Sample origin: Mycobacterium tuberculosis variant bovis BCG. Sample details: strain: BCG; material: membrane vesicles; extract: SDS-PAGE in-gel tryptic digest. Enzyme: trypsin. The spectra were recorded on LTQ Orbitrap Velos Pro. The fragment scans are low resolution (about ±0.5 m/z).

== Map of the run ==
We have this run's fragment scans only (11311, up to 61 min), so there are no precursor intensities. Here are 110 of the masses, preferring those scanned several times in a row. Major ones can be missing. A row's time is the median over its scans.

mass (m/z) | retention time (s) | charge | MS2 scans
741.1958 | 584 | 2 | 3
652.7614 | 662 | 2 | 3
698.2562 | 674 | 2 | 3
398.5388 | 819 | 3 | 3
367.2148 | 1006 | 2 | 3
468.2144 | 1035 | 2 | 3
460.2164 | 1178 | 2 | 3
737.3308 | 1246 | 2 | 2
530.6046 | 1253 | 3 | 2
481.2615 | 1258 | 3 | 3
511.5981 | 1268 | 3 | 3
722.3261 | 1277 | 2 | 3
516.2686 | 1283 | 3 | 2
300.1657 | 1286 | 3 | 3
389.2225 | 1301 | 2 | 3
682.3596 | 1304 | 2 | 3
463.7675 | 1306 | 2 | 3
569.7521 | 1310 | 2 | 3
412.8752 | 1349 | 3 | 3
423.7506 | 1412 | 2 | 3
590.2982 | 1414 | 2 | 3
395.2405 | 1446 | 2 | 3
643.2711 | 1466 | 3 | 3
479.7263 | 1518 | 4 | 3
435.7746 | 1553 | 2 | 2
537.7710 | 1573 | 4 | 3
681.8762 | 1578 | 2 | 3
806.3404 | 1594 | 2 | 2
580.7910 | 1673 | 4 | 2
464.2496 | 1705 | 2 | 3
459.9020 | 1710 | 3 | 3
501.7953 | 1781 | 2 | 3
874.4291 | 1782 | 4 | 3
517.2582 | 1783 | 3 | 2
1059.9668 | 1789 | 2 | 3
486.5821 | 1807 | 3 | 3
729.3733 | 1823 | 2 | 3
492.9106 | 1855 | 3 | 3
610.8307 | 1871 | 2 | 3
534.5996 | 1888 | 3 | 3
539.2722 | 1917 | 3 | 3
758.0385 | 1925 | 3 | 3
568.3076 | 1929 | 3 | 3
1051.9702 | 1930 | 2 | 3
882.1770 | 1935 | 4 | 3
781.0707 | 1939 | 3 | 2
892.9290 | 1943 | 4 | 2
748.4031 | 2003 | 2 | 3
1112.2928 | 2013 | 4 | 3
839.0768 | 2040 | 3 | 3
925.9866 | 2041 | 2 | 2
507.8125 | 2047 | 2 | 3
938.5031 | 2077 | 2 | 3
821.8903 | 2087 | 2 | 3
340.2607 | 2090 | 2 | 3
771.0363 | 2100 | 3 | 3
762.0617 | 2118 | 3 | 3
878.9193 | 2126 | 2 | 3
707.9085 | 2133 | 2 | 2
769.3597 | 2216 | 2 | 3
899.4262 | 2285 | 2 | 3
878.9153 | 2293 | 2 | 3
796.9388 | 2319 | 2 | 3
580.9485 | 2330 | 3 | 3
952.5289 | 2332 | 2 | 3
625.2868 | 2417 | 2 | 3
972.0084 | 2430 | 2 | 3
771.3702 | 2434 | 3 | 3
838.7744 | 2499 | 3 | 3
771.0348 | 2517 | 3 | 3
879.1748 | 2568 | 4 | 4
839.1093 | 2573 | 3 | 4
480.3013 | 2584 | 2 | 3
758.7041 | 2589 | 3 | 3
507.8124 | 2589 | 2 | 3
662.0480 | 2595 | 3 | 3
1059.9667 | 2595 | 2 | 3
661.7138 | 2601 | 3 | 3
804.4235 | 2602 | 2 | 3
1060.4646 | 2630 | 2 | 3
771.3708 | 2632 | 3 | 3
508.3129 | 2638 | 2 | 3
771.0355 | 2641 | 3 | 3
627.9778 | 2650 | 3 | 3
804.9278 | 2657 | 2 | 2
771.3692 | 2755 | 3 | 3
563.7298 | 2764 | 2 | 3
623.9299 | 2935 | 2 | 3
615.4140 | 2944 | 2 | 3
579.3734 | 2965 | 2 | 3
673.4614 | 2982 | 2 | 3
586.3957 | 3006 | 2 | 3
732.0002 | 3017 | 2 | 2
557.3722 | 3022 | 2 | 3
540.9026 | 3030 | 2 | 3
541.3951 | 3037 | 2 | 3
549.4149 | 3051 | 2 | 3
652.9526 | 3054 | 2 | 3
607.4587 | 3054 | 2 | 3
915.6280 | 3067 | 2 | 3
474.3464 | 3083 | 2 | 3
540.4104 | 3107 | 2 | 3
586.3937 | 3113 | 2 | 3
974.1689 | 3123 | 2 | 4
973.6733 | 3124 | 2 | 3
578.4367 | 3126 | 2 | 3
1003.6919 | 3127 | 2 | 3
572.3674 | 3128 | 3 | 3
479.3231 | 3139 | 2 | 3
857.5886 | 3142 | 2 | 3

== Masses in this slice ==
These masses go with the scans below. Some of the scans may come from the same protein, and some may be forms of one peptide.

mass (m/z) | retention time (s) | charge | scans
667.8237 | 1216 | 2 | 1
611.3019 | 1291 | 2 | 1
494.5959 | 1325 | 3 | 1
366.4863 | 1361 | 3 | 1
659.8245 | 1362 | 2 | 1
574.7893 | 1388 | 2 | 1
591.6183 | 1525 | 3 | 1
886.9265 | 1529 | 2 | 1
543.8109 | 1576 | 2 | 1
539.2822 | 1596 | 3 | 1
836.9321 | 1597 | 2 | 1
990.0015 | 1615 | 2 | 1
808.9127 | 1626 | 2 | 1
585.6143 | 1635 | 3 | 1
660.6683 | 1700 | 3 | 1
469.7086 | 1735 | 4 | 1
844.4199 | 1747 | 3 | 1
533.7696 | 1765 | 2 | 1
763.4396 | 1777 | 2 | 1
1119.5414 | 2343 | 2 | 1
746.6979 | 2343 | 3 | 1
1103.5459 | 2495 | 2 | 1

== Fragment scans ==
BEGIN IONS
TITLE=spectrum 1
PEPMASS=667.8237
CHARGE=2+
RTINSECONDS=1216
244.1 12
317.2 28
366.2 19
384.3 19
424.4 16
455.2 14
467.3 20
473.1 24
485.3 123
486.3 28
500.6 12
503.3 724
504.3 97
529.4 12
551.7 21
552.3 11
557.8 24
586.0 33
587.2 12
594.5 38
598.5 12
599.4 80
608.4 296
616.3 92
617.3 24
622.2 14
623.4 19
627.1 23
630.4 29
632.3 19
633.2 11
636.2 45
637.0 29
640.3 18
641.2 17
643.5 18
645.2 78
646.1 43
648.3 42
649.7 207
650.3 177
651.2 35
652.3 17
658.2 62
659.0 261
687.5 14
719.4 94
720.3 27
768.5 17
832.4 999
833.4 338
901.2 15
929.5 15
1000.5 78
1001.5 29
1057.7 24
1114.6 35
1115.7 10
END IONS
Rank 1: ASM[Oxidation]RGEALPAGGTT
Probability correct: 0.99
Protein: PspA protein (pspA, P9WHP5)
Fragment annotation: 832.4: b8, 503.3: y6, 833.4: b8 13C, 608.4: b13^2+, 659.0: parent-H2O^2+, 485.3: y6-H2O, 504.3: y6 13C, 719.4: b7, 616.3: y7, 599.4: b13-H2O^2+, 1000.5: b10, 648.3: b6, 1114.6: b12, 630.4: b6-H2O, 1001.5: b10 13C, 486.3: y6-H2O 13C, 317.2: y4-H2O, 720.3: b7 13C, 557.8: b12^2+, 617.3: y7 13C, 1057.7: b11, 929.5: b9, 1115.7: b12 13C

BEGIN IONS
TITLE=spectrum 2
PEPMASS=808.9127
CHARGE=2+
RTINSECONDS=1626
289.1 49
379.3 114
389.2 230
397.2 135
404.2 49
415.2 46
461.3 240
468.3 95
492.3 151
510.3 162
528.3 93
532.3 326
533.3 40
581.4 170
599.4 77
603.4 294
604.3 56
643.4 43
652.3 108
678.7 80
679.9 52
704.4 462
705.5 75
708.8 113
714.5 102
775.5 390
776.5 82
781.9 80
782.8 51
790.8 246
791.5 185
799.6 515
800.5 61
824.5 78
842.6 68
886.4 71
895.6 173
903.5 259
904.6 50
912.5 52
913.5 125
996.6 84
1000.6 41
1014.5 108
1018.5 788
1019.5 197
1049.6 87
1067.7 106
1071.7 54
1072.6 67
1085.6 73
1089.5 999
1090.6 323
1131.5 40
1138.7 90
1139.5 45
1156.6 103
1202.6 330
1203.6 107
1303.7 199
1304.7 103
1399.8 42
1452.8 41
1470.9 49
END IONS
Rank 1: Q[Deamidated]ALTLADQATAAGDAAK
Probability correct: 0.99
Protein: PspA protein (pspA, P9WHP5)
Fragment annotation: 1089.5: y12, 1018.5: y11, 799.6: parent-H2O^2+, 704.4: y8, 775.5: y9, 1202.6: y13, 532.3: y6, 1090.6: y12 13C, 603.4: y7, 903.5: y10, 461.3: y5, 1303.7: y14, 1019.5: y11 13C, 581.4: b6-H2O, 510.3: b5-H2O, 397.2: b4-H2O, 913.5: b9, 379.3: y9-H2O^2+, 708.8: y15^2+, 1014.5: b10, 652.3: y14^2+, 1203.6: y13 13C, 1156.6: b12, 1304.7: y14 13C, 714.5: b7, 528.3: b5, 996.6: b10-H2O, 776.5: y9 13C, 824.5: b8-H2O, 599.4: b6, 705.5: y8 13C, 1085.6: b11, 886.4: y10-NH3, 842.6: b8, 1072.6: y12-NH3, 604.3: y7 13C, 1071.7: y12-H2O, 904.6: y10 13C, 289.1: y3, 404.2: y4, 415.2: b4, 643.4: y14-H2O^2+, 1000.6: y11-H2O, 1452.8: b16-H2O, 533.3: y6 13C

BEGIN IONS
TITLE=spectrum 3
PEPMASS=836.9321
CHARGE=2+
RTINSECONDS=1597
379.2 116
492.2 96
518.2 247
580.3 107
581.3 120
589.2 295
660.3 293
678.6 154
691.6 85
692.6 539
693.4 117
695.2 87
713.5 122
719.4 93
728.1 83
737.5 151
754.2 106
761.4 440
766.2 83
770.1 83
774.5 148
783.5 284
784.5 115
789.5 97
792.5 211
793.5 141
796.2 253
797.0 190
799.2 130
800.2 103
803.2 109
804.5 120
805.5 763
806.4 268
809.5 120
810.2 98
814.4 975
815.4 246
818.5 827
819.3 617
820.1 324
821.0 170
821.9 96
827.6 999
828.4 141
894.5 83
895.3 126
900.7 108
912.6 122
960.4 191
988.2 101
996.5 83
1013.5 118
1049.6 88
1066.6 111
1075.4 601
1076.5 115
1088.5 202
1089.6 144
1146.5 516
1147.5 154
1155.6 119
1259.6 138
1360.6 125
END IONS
Rank 1: QALTLADQATAAGD[Carbamidomethyl]AAK
Probability correct: 0.65
Protein: PspA protein (pspA, P9WHP5), if the peptide is right
Fragment annotation: 827.6: parent-H2O^2+, 1075.4: y11, 1146.5: y12, 761.4: y8, 589.2: y6, 660.3: y7, 518.2: y5, 960.4: y10, 1147.5: y12 13C, 737.5: y15^2+, 1259.6: y13, 895.3: b9-NH3, 1360.6: y14, 713.5: b7, 581.3: b6-NH3, 1155.6: b12, 1013.5: b10, 1076.5: y11 13C, 1066.6: b11-H2O, 580.3: b6-H2O, 996.5: b10-NH3

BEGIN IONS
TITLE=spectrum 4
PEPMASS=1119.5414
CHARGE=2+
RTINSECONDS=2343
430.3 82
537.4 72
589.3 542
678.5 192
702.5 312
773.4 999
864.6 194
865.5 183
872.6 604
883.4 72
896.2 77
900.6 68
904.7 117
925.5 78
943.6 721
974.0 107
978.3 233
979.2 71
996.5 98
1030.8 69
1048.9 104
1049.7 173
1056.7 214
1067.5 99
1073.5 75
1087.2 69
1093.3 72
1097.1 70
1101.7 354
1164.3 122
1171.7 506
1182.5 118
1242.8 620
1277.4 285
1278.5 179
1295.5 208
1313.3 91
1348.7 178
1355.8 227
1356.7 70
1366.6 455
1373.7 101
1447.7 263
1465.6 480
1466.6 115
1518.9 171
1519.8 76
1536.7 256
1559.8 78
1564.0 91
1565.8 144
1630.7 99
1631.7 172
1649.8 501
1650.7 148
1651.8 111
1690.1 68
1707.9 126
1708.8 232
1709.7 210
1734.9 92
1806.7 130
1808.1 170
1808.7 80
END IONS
Rank 1: SGETEDTM[Dioxidation]IADLAVAIGSGQIK
Probability correct: 0.85
Protein: Enolase (eno, P9WNL1)
Fragment annotation: 773.4: y8, 943.6: y10, 1242.8: y13, 872.6: y9, 589.3: y6, 1171.7: y12, 1649.8: b16, 1465.6: b14, 1366.6: b13, 702.5: y7, 1447.7: b14-H2O, 1536.7: b15, 978.3: b9-H2O, 1355.8: y14, 1056.7: y11, 1295.5: b12, 678.5: y14^2+, 1348.7: b13-H2O, 1631.7: b16-H2O, 1518.9: y15, 1650.7: b16 13C, 1182.5: b11, 1466.6: b14 13C, 974.0: y19-H2O^2+, 1067.5: b10, 996.5: b9, 1734.9: y17, 925.5: y10-H2O, 1519.8: y15 13C, 883.4: b8, 979.2: b9-H2O 13C, 1356.7: y14 13C

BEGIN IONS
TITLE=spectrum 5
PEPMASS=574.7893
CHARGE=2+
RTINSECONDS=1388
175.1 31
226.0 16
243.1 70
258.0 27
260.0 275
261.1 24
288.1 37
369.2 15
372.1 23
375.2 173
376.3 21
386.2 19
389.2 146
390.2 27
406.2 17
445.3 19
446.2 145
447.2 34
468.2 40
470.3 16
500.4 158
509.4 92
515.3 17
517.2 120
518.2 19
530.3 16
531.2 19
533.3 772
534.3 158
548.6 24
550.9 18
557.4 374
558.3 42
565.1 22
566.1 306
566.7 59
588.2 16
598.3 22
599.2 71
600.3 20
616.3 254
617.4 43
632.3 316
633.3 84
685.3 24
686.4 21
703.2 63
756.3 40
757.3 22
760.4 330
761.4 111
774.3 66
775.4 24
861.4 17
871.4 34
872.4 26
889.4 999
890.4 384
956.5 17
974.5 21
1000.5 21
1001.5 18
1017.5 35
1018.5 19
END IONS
Rank 1: MQEQVSASLR
Probability correct: 0.99
Protein: PspA protein (pspA, P9WHP5)
Fragment annotation: 889.4: y8, 533.3: y5, 890.4: y8 13C, 760.4: y7, 632.3: y6, 566.1: parent-H2O^2+, 260.0: b2, 616.3: b5, 375.2: y3, 534.3: y5 13C, 500.4: y9-H2O^2+, 389.2: b3, 446.2: y4, 517.2: b4, 761.4: y7 13C, 509.4: y9^2+, 633.3: y6 13C, 599.2: b5-NH3, 243.1: b2-NH3, 774.3: b7, 703.2: b6, 617.4: b5 13C, 756.3: b7-H2O, 288.1: y2, 1017.5: y9, 871.4: y8-H2O, 447.2: y4 13C, 175.1: y1, 390.2: b3 13C, 685.3: b6-H2O, 775.4: b7 13C, 372.1: b3-NH3, 598.3: b5-H2O, 376.3: y3 13C, 974.5: b9, 1000.5: y9-NH3, 600.3: b5-NH3 13C, 1018.5: y9 13C, 518.2: b4 13C, 956.5: b9-H2O, 515.3: y5-H2O

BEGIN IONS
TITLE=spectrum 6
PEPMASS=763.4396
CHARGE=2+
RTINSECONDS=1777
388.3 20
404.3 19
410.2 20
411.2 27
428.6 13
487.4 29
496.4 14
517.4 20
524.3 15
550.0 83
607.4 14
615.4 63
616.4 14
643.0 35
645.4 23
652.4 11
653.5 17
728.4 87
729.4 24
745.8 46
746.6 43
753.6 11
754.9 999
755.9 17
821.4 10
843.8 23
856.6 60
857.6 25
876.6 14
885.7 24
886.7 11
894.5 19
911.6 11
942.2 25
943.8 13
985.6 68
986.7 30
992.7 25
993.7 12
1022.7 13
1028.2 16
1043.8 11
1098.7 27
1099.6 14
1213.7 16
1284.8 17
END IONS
Rank 1: QLADIEKLQVNVR
Probability correct: 0.99
Protein: PspA protein (pspA, P9WHP5)
Fragment annotation: 728.4: y6, 550.0: y9^2+, 985.6: y8, 615.4: y5, 856.6: y7, 643.0: y11^2+, 986.7: y8 13C, 487.4: y4, 411.2: b4-NH3, 1098.7: y9, 857.6: y7 13C, 729.4: y6 13C, 388.3: y3, 410.2: b4-H2O, 616.4: y5 13C, 1099.6: y9 13C, 911.6: b8

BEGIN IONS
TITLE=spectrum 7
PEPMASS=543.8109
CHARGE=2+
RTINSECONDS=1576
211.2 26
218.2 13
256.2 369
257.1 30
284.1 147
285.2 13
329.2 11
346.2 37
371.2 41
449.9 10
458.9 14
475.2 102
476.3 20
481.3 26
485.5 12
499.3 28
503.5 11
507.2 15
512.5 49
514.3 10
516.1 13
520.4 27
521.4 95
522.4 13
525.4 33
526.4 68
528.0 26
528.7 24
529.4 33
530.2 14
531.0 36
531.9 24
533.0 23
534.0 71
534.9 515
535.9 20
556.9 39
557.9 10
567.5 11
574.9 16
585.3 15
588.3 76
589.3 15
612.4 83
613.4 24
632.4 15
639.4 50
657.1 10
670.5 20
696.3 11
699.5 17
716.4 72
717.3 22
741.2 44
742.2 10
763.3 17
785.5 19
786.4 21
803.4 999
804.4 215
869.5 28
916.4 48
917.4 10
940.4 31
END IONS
Rank 1: [Carbamidomethyl]-LLSQLEQAK
Probability correct: 0.85
Protein: PspA protein (pspA, P9WHP5)
Fragment annotation: 803.4: y7, 534.9: parent-H2O^2+, 256.2: a2, 804.4: y7 13C, 284.1: b2, 475.2: y4, 612.4: b5, 588.3: y5, 716.4: y6, 916.4: y8, 741.2: b6, 371.2: b3, 346.2: y3, 940.4: b8, 869.5: b7, 499.3: b4, 481.3: b4-H2O, 613.4: b5 13C, 717.3: y6 13C, 786.4: y7-NH3, 476.3: y4 13C, 589.3: y5 13C, 917.4: y8 13C, 742.2: b6 13C

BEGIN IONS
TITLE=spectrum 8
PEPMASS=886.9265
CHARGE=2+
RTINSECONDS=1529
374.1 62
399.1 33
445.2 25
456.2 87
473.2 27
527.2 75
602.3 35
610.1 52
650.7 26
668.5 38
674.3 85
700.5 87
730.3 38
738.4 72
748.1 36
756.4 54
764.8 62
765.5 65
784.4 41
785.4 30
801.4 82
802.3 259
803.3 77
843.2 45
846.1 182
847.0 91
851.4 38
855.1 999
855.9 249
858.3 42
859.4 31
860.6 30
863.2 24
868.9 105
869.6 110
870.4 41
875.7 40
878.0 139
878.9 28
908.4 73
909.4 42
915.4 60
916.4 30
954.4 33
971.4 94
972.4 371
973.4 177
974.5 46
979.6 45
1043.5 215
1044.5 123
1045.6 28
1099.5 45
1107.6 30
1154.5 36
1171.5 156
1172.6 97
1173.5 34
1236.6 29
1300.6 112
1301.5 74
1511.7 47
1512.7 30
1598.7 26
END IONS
Rank 1: MLEVEQAGIQM[Oxidation]AGHSR
Probability correct: 0.99
Protein: PspA protein (pspA, P9WHP5)
Fragment annotation: 972.4: y9, 802.3: y7, 1043.5: y10, 973.4: y9 13C, 1171.5: y11, 878.0: parent-H2O^2+, 1044.5: y10 13C, 1300.6: y12, 1172.6: y11 13C, 971.4: b9, 456.2: y4, 700.5: y13^2+, 674.3: y6, 801.4: b7, 803.3: y7 13C, 527.2: y5, 1301.5: y12 13C, 374.1: b3, 915.4: y8, 1099.5: b10, 858.3: b8, 730.3: b6, 1154.5: y11-NH3, 602.3: b5, 399.1: y3, 916.4: y8 13C, 473.2: b4, 1598.7: b15, 445.2: a4

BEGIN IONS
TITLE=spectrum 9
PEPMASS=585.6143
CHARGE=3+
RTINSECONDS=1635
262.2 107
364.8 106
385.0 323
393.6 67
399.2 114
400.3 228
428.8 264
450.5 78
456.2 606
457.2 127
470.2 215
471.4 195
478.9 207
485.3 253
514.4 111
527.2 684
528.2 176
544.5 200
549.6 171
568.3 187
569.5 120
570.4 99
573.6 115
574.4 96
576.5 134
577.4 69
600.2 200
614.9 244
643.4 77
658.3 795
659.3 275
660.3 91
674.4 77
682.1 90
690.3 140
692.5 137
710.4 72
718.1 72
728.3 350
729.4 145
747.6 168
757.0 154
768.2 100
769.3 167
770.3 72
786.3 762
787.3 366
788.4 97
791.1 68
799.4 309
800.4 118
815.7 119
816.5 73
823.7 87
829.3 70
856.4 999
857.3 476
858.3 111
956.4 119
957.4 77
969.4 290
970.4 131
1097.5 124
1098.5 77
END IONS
Compared with scan 8, the neutral mass is about 18.02 Da lighter. Shared peaks include that scan's y3, y4 and y5.
Rank 1: M[Oxidation]LE[Dehydrated]VEQAGIQMAGHSR
Probability correct: 0.80
Protein: PspA protein (pspA, P9WHP5), if the peptide is right
Fragment annotation: 856.4: b8, 658.3: y6, 786.3: y7, 527.2: y5, 456.2: y4, 857.3: b8 13C, 787.3: y7 13C, 728.3: b6, 799.4: b7, 969.4: b9, 659.3: y6 13C, 428.8: b8^2+, 485.3: b9^2+, 614.9: b11^2+, 478.9: y9^2+, 600.2: b5, 528.2: y5 13C, 549.6: b10^2+, 769.3: y7-NH3, 729.4: b6 13C, 692.5: y13^2+, 970.4: b9 13C, 457.2: y4 13C, 1097.5: b10, 956.4: y9, 800.4: b7 13C, 399.2: y3, 514.4: y10^2+, 262.2: y2, 450.5: y8^2+, 1098.5: b10 13C, 957.4: y9 13C, 710.4: b6-H2O, 770.3: y7-NH3 13C, 791.1: b15^2+, 393.6: y7^2+

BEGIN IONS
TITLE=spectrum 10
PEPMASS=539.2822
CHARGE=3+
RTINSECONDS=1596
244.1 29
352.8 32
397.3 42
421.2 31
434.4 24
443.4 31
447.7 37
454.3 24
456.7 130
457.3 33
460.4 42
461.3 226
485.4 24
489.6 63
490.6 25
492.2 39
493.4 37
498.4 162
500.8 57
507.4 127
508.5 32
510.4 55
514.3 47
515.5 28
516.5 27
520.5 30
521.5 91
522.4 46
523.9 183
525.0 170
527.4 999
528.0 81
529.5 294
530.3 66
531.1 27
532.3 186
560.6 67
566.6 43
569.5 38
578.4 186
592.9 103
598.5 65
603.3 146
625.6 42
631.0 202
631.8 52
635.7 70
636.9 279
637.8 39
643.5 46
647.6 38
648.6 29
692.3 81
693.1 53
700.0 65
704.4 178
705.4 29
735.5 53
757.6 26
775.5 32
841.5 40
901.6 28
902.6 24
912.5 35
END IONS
Compared with scan 2, the neutral mass is about 0.99 Da lighter. The peaks in common include scan 2's y5, y6, y7, y8 and y9.
Rank 1: QALTLADQATAAGDAAK
Probability correct: 0.90
Protein: PspA protein (pspA, P9WHP5)
Fragment annotation: 527.4: b5, 461.3: y5, 578.4: b12^2+, 532.3: y6, 704.4: y8, 498.4: b10-H2O^2+, 603.3: y7, 456.7: b9^2+, 507.4: b10^2+, 592.9: y13-H2O^2+, 598.5: b6, 514.3: y6-H2O, 397.3: b4-NH3, 841.5: b8, 912.5: b9, 775.5: y9, 352.8: y8^2+, 705.4: y8 13C

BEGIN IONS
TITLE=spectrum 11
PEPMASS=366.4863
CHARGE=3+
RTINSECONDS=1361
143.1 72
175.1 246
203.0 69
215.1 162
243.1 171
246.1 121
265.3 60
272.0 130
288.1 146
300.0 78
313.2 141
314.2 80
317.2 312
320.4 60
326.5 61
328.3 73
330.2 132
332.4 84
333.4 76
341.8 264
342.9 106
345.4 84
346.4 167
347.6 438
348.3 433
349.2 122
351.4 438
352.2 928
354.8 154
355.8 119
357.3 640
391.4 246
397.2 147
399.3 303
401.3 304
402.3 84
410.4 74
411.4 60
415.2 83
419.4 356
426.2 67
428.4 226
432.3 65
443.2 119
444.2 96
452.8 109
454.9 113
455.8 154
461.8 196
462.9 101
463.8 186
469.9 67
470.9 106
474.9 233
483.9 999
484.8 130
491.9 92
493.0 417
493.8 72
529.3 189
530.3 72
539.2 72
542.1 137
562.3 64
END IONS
Rank 1: IEEALGDAAR, carrying an iron(III) ion in place of three protons (+52.911 Da) at an undetermined site
Probability correct: 0.90
Protein: Enolase (eno, P9WNL1)
Fragment annotation: 493.0: y9^2+, 317.2: y3, 391.4: b7^2+, 175.1: y1, 428.4: y8^2+, 243.1: b2, 215.1: a2, 542.1: y5, 246.1: y2, 443.2: b4, 328.3: y6^2+

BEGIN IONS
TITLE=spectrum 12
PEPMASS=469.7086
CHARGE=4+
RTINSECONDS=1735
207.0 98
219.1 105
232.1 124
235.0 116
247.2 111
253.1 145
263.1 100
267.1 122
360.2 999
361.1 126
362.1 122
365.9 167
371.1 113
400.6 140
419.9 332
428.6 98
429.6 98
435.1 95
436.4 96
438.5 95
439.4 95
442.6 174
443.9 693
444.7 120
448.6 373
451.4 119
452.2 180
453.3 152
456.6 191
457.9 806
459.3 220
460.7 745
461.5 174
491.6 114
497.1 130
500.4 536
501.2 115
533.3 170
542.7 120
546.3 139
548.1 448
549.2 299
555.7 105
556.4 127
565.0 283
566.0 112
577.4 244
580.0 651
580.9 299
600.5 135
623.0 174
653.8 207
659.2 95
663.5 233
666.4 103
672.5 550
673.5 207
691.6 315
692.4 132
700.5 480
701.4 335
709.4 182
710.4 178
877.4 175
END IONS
Rank 1: YANAIGSAELAESSVQGR with an iron(III) ion in place of three protons (+52.911 Da); the site is not settled
Probability correct: 0.90
Protein: PspA protein (pspA, P9WHP5)
Fragment annotation: 360.2: y3, 443.9: y8^2+, 672.5: y13^2+, 500.4: y9^2+, 700.5: b14-H2O^2+, 419.9: b4, 565.0: y10^2+, 459.3: y4, 709.4: b14^2+, 877.4: b9, 533.3: b5, 546.3: y5, 600.5: y11^2+, 361.1: y3 13C, 232.1: y2, 235.0: b2, 207.0: a2

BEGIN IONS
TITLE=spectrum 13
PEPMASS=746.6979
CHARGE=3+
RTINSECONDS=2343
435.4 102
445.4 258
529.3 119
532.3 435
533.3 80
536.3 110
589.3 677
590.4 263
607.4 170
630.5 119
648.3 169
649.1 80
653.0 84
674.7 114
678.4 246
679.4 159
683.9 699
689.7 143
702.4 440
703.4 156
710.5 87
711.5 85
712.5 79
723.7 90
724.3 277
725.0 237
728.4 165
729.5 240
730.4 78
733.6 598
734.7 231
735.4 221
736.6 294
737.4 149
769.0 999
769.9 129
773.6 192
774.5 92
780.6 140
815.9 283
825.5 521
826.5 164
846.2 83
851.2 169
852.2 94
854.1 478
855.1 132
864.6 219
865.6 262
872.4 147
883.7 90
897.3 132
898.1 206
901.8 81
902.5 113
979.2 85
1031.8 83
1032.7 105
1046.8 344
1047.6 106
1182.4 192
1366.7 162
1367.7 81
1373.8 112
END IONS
Rank 1: no peptide assigned

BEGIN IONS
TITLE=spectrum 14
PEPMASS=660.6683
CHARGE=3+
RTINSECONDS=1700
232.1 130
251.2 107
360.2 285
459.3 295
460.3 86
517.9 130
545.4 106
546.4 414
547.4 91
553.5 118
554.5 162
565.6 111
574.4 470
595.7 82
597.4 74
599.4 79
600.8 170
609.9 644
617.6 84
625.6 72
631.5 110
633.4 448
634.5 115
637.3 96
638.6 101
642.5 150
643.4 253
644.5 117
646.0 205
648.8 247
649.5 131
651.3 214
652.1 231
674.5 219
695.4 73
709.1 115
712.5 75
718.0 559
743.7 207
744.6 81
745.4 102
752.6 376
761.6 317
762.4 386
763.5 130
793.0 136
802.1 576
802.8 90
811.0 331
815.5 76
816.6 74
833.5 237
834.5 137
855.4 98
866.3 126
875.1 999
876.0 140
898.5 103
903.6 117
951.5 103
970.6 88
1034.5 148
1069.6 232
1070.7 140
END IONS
Relative to scan 12, this peptide measures about 104.18 Da heavier. Recurring here: that scan's y2, y3, y4 and y5. Moved by the same mass, divided by the ion's charge: scan 12's b14^2+ to 761.6 (b15^2+ here).
Rank 1: RYAN[Deamidated]AIGSAELAESSVQGR
Probability correct: 0.90
Protein: PspA protein (pspA, P9WHP5)
Fragment annotation: 875.1: b17^2+, 609.9: b12^2+, 802.1: b16-H2O^2+, 718.0: b14^2+, 574.4: b11^2+, 633.4: y6, 546.4: y5, 762.4: y7, 752.6: b15-H2O^2+, 811.0: b16^2+, 761.6: b15^2+, 459.3: y4, 360.2: y3, 833.5: y8, 674.5: b13^2+, 646.0: y13^2+, 600.8: b12-H2O^2+, 1034.5: b10, 517.9: b10^2+, 232.1: y2, 763.5: y7 13C, 903.6: b18^2+ or y18-H2O^2+, 634.5: y6 13C, 745.4: y7-NH3, 547.4: y5 13C, 460.3: y4 13C, 617.6: y12^2+, 815.5: y8-H2O

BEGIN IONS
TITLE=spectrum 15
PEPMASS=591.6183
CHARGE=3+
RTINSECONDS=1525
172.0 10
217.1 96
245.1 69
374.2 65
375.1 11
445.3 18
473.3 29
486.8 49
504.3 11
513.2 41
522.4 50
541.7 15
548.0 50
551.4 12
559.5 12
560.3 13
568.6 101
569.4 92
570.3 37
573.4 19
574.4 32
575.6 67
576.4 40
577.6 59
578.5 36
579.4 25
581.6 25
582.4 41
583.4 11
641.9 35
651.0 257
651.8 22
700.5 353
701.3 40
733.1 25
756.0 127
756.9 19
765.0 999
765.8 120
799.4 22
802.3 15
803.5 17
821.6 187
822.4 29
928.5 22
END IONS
The same neutral mass as scan 8, at another charge and at about the same time. Shared peaks include scan 8's b3, b4 and y13^2+.
Rank 1: MLEVEQAGIQM[Oxidation]AGHSR
Probability correct: 0.99
Protein: PspA protein (pspA, P9WHP5)
Fragment annotation: 765.0: y14^2+, 700.5: y13^2+, 651.0: y12^2+, 821.6: y15^2+, 756.0: y14-H2O^2+ or b14^2+, 217.1: a2, 374.2: b3, 522.4: y10^2+, 641.9: y12-H2O^2+, 473.3: b4, 375.1: b3 13C

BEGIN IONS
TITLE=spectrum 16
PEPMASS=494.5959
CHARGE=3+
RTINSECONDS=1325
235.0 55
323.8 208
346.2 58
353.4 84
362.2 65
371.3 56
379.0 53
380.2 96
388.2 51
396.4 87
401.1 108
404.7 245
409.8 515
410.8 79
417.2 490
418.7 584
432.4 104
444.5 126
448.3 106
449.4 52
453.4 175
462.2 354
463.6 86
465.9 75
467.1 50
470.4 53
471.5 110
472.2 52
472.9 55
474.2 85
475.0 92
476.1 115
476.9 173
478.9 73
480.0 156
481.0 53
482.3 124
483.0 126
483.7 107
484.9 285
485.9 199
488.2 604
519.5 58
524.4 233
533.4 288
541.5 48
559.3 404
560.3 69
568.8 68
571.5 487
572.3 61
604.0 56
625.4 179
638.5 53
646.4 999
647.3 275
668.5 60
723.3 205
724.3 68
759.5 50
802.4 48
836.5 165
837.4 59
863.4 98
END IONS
Rank 1: TLH[Carbamidomethyl]DQALSAAAQAK
Probability correct: 0.50
Other contenders: [Carbamidomethyl]-TLHDQALSAAAQAK (0.15); TLHD[Carbamidomethyl]QALSAAAQAK (0.05)
The site of the modification is ambiguous.
Protein: PspA protein (pspA, P9WHP5), if the peptide is right
Fragment annotation, assuming the first: 646.4: y7, 488.2: y5, 418.7: b7^2+, 409.8: b7-H2O^2+, 417.2: y4, 559.3: y6, 462.2: b8^2+, 533.4: b10^2+, 647.3: y7 13C, 524.4: b10-H2O^2+ or b4, 323.8: y7^2+, 723.3: b6, 453.4: b8-H2O^2+, 836.5: b7, 480.0: y10^2+, 380.2: y8^2+, 560.3: y6 13C, 724.3: b6 13C, 568.8: b11^2+, 362.2: b6^2+, 668.5: b13^2+, 837.4: b7 13C, 346.2: y3, 759.5: y8

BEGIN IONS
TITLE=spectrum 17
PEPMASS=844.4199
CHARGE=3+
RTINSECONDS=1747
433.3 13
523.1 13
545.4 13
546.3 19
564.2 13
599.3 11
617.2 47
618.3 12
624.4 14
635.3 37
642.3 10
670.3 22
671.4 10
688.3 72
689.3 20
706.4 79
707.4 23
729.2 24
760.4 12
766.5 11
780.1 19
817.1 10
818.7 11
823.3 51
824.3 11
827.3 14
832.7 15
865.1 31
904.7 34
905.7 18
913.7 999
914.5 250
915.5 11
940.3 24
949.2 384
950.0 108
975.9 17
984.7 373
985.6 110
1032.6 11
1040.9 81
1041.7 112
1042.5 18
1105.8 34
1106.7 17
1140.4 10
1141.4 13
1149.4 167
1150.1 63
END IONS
Rank 1: SM[Oxidation]SELAAPGNTPSLDEVRDKIER
Probability correct: 0.99
Protein: PspA protein (pspA, P9WHP5)
Fragment annotation: 913.7: y16^2+, 949.2: y17^2+, 984.7: y18^2+, 1149.4: y21^2+, 1040.9: y19^2+, 706.4: b7, 688.3: b7-H2O, 617.2: b6-H2O, 635.3: b6, 865.1: y15^2+, 729.2: y12^2+, 707.4: b7 13C, 689.3: b7-H2O 13C, 618.3: b6-H2O 13C

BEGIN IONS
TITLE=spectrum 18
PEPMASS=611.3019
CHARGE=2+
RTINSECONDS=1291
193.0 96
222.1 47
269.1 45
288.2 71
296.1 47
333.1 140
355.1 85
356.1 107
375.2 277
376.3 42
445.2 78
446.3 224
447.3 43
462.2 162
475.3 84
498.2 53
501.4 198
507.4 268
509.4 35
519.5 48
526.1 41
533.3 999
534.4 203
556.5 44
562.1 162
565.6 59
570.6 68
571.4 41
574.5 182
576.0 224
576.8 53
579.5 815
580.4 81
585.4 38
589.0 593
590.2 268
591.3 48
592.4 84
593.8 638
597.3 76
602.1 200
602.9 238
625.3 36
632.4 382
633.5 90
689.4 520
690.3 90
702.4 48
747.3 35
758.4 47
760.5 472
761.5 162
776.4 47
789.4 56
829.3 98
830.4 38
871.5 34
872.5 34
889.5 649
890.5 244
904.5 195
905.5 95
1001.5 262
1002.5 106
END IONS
Relative to scan 5, this peptide measures about 73.03 Da heavier. Recurring here: scan 5's y2, y3, y4, y5, y6, y7, y8 and y9^2+. Shifted by that mass: that scan's b2 to 333.1, b3 to 462.2, b4 to 590.2, b5 to 689.4, b6 to 776.4.
Rank 1: [Carbamidomethyl]-M[Oxidation]QEQVSASLR
Probability correct: 0.90
Protein: PspA protein (pspA, P9WHP5)
Fragment annotation: 533.3: y5, 889.5: y8, 689.4: b5, 760.5: y7, 632.4: y6, 375.2: y3, 590.2: b4, 890.5: y8 13C, 446.3: y4, 534.4: y5 13C, 602.1: parent-H2O^2+, 761.5: y7 13C, 462.2: b3, 333.1: b2, 829.3: b7-H2O, 633.5: y6 13C, 690.3: b5 13C, 445.2: b3-NH3, 288.2: y2, 591.3: b4 13C, 758.4: b6-H2O, 776.4: b6, 447.3: y4 13C, 376.3: y3 13C, 509.4: y9^2+, 872.5: y8-NH3, 871.5: y8-H2O

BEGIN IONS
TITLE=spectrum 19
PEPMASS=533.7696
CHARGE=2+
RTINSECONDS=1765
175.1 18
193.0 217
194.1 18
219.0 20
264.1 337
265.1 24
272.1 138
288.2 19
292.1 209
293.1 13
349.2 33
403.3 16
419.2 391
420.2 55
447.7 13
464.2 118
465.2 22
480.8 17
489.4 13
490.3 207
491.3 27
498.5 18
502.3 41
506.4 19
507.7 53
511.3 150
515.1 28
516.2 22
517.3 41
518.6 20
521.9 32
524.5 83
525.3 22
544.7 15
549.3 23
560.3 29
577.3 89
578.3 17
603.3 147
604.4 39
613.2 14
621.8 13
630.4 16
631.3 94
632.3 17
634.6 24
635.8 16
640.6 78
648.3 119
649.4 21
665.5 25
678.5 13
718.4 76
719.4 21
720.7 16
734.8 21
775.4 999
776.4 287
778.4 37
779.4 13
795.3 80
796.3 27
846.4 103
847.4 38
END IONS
Rank 1: [Carbamidomethyl]-YAGDLAFPR
Probability correct: 0.80
Protein: Enolase (eno, P9WNL1), if the peptide is right
Fragment annotation: 775.4: y7, 419.2: y3, 264.1: a2, 776.4: y7 13C, 193.0: a1, 292.1: b2, 490.3: y4, 603.3: y5, 272.1: y2, 648.3: b6, 464.2: b4, 846.4: y8, 631.3: b6-NH3, 577.3: b5, 524.5: parent-H2O^2+, 795.3: b7, 718.4: y6, 420.2: y3 13C, 604.4: y5 13C, 847.4: y8 13C, 349.2: b3, 491.3: y4 13C, 796.3: b7 13C, 549.3: a5, 465.2: b4 13C, 649.4: b6 13C, 719.4: y6 13C, 175.1: y1, 632.3: b6-NH3 13C, 578.3: b5 13C

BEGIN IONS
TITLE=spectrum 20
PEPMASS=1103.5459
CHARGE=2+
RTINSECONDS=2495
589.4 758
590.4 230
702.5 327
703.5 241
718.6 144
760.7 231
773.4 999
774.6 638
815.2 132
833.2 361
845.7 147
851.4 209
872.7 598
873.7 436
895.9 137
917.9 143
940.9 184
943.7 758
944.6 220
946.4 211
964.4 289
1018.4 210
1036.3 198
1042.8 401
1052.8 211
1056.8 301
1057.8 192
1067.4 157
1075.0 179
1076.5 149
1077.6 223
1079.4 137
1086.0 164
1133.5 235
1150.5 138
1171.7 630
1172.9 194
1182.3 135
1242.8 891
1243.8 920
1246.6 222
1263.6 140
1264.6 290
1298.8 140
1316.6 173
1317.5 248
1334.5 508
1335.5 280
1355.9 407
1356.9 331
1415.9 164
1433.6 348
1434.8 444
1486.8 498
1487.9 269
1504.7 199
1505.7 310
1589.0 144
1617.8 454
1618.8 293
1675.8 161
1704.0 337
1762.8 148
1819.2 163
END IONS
Against scan 4, this peptide measures about 31.99 Da lighter. Shared peaks include that scan's y7, y8, y9, y10, y11, y12, y13 and y14. Shifted by that mass: that scan's b8 to 851.4, b9 to 964.4, b11 to 1150.5, b12 to 1263.6, b13 to 1334.5.
Rank 1: SGETEDTMIADLAVAIGSGQIK
Probability correct: 0.99
Protein: Enolase (eno, P9WNL1)
Fragment annotation: 773.4: y8, 1242.8: y13, 589.4: y6, 943.7: y10, 774.6: y8 13C, 1171.7: y12, 872.7: y9, 1334.5: b13, 1486.8: y15, 1617.8: b16, 1355.9: y14, 1433.6: b14, 1356.9: y14 13C, 702.5: y7, 1056.8: y11, 1618.8: b16 13C, 964.4: b9, 1335.5: b13 13C, 1487.9: y15 13C, 590.4: y6 13C, 944.6: y10 13C, 946.4: b9-H2O, 1018.4: b10-NH3, 851.4: b8, 1504.7: b15, 1172.9: y12 13C, 1057.8: y11 13C, 1316.6: b13-H2O, 1263.6: b12, 1150.5: b11

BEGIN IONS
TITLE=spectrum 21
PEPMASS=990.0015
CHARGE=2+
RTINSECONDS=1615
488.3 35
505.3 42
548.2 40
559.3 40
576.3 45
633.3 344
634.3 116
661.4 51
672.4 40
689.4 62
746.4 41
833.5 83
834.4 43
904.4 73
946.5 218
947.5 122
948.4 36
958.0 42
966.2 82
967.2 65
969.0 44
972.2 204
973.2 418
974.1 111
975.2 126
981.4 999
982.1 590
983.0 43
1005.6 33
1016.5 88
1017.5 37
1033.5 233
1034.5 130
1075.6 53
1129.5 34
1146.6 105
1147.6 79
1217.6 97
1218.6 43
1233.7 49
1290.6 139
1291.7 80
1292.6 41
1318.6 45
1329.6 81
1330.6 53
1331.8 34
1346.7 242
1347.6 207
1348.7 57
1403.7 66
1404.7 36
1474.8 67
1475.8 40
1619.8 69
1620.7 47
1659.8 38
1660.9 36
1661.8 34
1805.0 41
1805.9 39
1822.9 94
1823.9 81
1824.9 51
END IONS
Rank 1: RYANAIGSAELAESSVQGR
Probability correct: 0.99
Protein: PspA protein (pspA, P9WHP5)
Fragment annotation: 981.4: parent-H2O^2+, 633.3: y6, 1346.7: b13, 1033.5: b10, 946.5: y9, 1347.6: b13 13C, 1290.6: y13, 1034.5: b10 13C, 947.5: y9 13C, 634.3: y6 13C, 1146.6: y11 or b11, 1217.6: b12, 1822.9: y18, 1016.5: b10-NH3, 833.5: b8 or y8, 1823.9: y18 13C, 1329.6: b13-NH3, 1291.7: y13 13C, 904.4: b9, 1619.8: b16, 1474.8: y15, 1403.7: y14, 689.4: b6, 1075.6: y10, 1330.6: b13-NH3 13C, 661.4: a6, 1233.7: y12, 1620.7: b16 13C, 576.3: b5, 1318.6: a13, 1218.6: b12 13C, 505.3: b4, 746.4: b7, 548.2: a5, 1475.8: y15 13C, 672.4: b6-NH3, 559.3: b5-NH3, 1659.8: y17, 1017.5: b10-NH3 13C, 1660.9: y17 13C, 1404.7: y14 13C, 488.3: b4-NH3, 1005.6: a10

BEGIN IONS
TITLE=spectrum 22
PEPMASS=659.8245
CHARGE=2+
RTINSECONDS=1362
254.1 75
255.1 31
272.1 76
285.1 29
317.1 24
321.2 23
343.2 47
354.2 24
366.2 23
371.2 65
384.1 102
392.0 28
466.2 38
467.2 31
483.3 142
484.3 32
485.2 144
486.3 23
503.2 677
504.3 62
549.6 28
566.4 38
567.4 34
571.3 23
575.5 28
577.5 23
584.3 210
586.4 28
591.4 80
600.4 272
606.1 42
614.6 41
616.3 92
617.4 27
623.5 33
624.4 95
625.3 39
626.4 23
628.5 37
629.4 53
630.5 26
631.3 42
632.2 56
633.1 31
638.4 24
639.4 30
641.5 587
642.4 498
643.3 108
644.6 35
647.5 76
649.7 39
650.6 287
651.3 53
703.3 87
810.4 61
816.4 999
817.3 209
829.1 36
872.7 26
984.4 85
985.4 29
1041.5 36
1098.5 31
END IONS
Against scan 1, the neutral mass is about 16.00 Da lighter. Recurring here: that scan's y7. Shifted by that mass: that scan's b6 to 632.2, b7 to 703.3, b10 to 984.4, b11 to 1041.5, b12 to 1098.5.
Rank 1: ASMRGEALPAGGTT
Probability correct: 0.99
Protein: PspA protein (pspA, P9WHP5)
Fragment annotation: 816.4: y9, 503.2: y6 or b5, 650.6: parent-H2O^2+, 600.4: b13^2+, 817.3: y9 13C, 485.2: b5-H2O or y6-H2O, 624.4: y13^2+, 616.3: y7, 703.3: b7, 984.4: b10, 272.1: b3-H2O, 632.2: b6, 1041.5: b11, 1098.5: b12, 633.1: b6 13C, 985.4: b10 13C, 617.4: y7 13C, 317.1: y4-H2O

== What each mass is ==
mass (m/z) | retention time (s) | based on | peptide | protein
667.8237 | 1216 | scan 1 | ASM[Oxidation]RGEALPAGGTT | pspA
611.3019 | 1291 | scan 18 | [Carbamidomethyl]-M[Oxidation]QEQVSASLR | pspA
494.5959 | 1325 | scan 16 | TLH[Carbamidomethyl]DQALSAAAQAK (only a guess) | pspA, if the peptide is right
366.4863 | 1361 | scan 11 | IEEALGDAAR, carrying an iron(III) ion in place of three protons (+52.911 Da) at an undetermined site | eno
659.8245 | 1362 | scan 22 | ASMRGEALPAGGTT | pspA
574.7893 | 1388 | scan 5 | MQEQVSASLR | pspA
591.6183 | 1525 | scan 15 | MLEVEQAGIQM[Oxidation]AGHSR | pspA
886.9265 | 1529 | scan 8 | MLEVEQAGIQM[Oxidation]AGHSR | pspA
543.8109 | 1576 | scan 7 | [Carbamidomethyl]-LLSQLEQAK | pspA
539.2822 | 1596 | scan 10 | QALTLADQATAAGDAAK | pspA
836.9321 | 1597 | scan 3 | QALTLADQATAAGD[Carbamidomethyl]AAK (uncertain) | pspA, if the peptide is right
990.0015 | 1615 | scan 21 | RYANAIGSAELAESSVQGR | pspA
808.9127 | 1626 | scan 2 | Q[Deamidated]ALTLADQATAAGDAAK | pspA
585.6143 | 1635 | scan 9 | M[Oxidation]LE[Dehydrated]VEQAGIQMAGHSR (uncertain) | pspA, if the peptide is right
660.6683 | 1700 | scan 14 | RYAN[Deamidated]AIGSAELAESSVQGR | pspA
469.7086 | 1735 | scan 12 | YANAIGSAELAESSVQGR, carrying an iron(III) ion in place of three protons (+52.911 Da) at an undetermined site | pspA
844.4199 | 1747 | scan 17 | SM[Oxidation]SELAAPGNTPSLDEVRDKIER | pspA
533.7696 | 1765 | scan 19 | [Carbamidomethyl]-YAGDLAFPR (uncertain) | eno, if the peptide is right
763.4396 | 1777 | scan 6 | QLADIEKLQVNVR | pspA
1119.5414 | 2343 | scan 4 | SGETEDTM[Dioxidation]IADLAVAIGSGQIK | eno
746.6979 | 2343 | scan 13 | not assigned | -
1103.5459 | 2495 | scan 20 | SGETEDTMIADLAVAIGSGQIK | eno

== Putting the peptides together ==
- Scans 1, 2, 5, 6, 7, 8, 10, 12, 14, 15, 17, 18, 21 and 22: 9 peptides of PspA protein (pspA, P9WHP5). These scans cover residues 65-94, 154-230 and 236-249 of its 270 residues. Scans 3, 9 and 16 may belong here too.
- Scans 4, 11 and 20: 2 peptides of Enolase (eno, P9WNL1). These scans cover residues 365-386 and 405-414 of its 429 residues. Scan 19 may belong here too.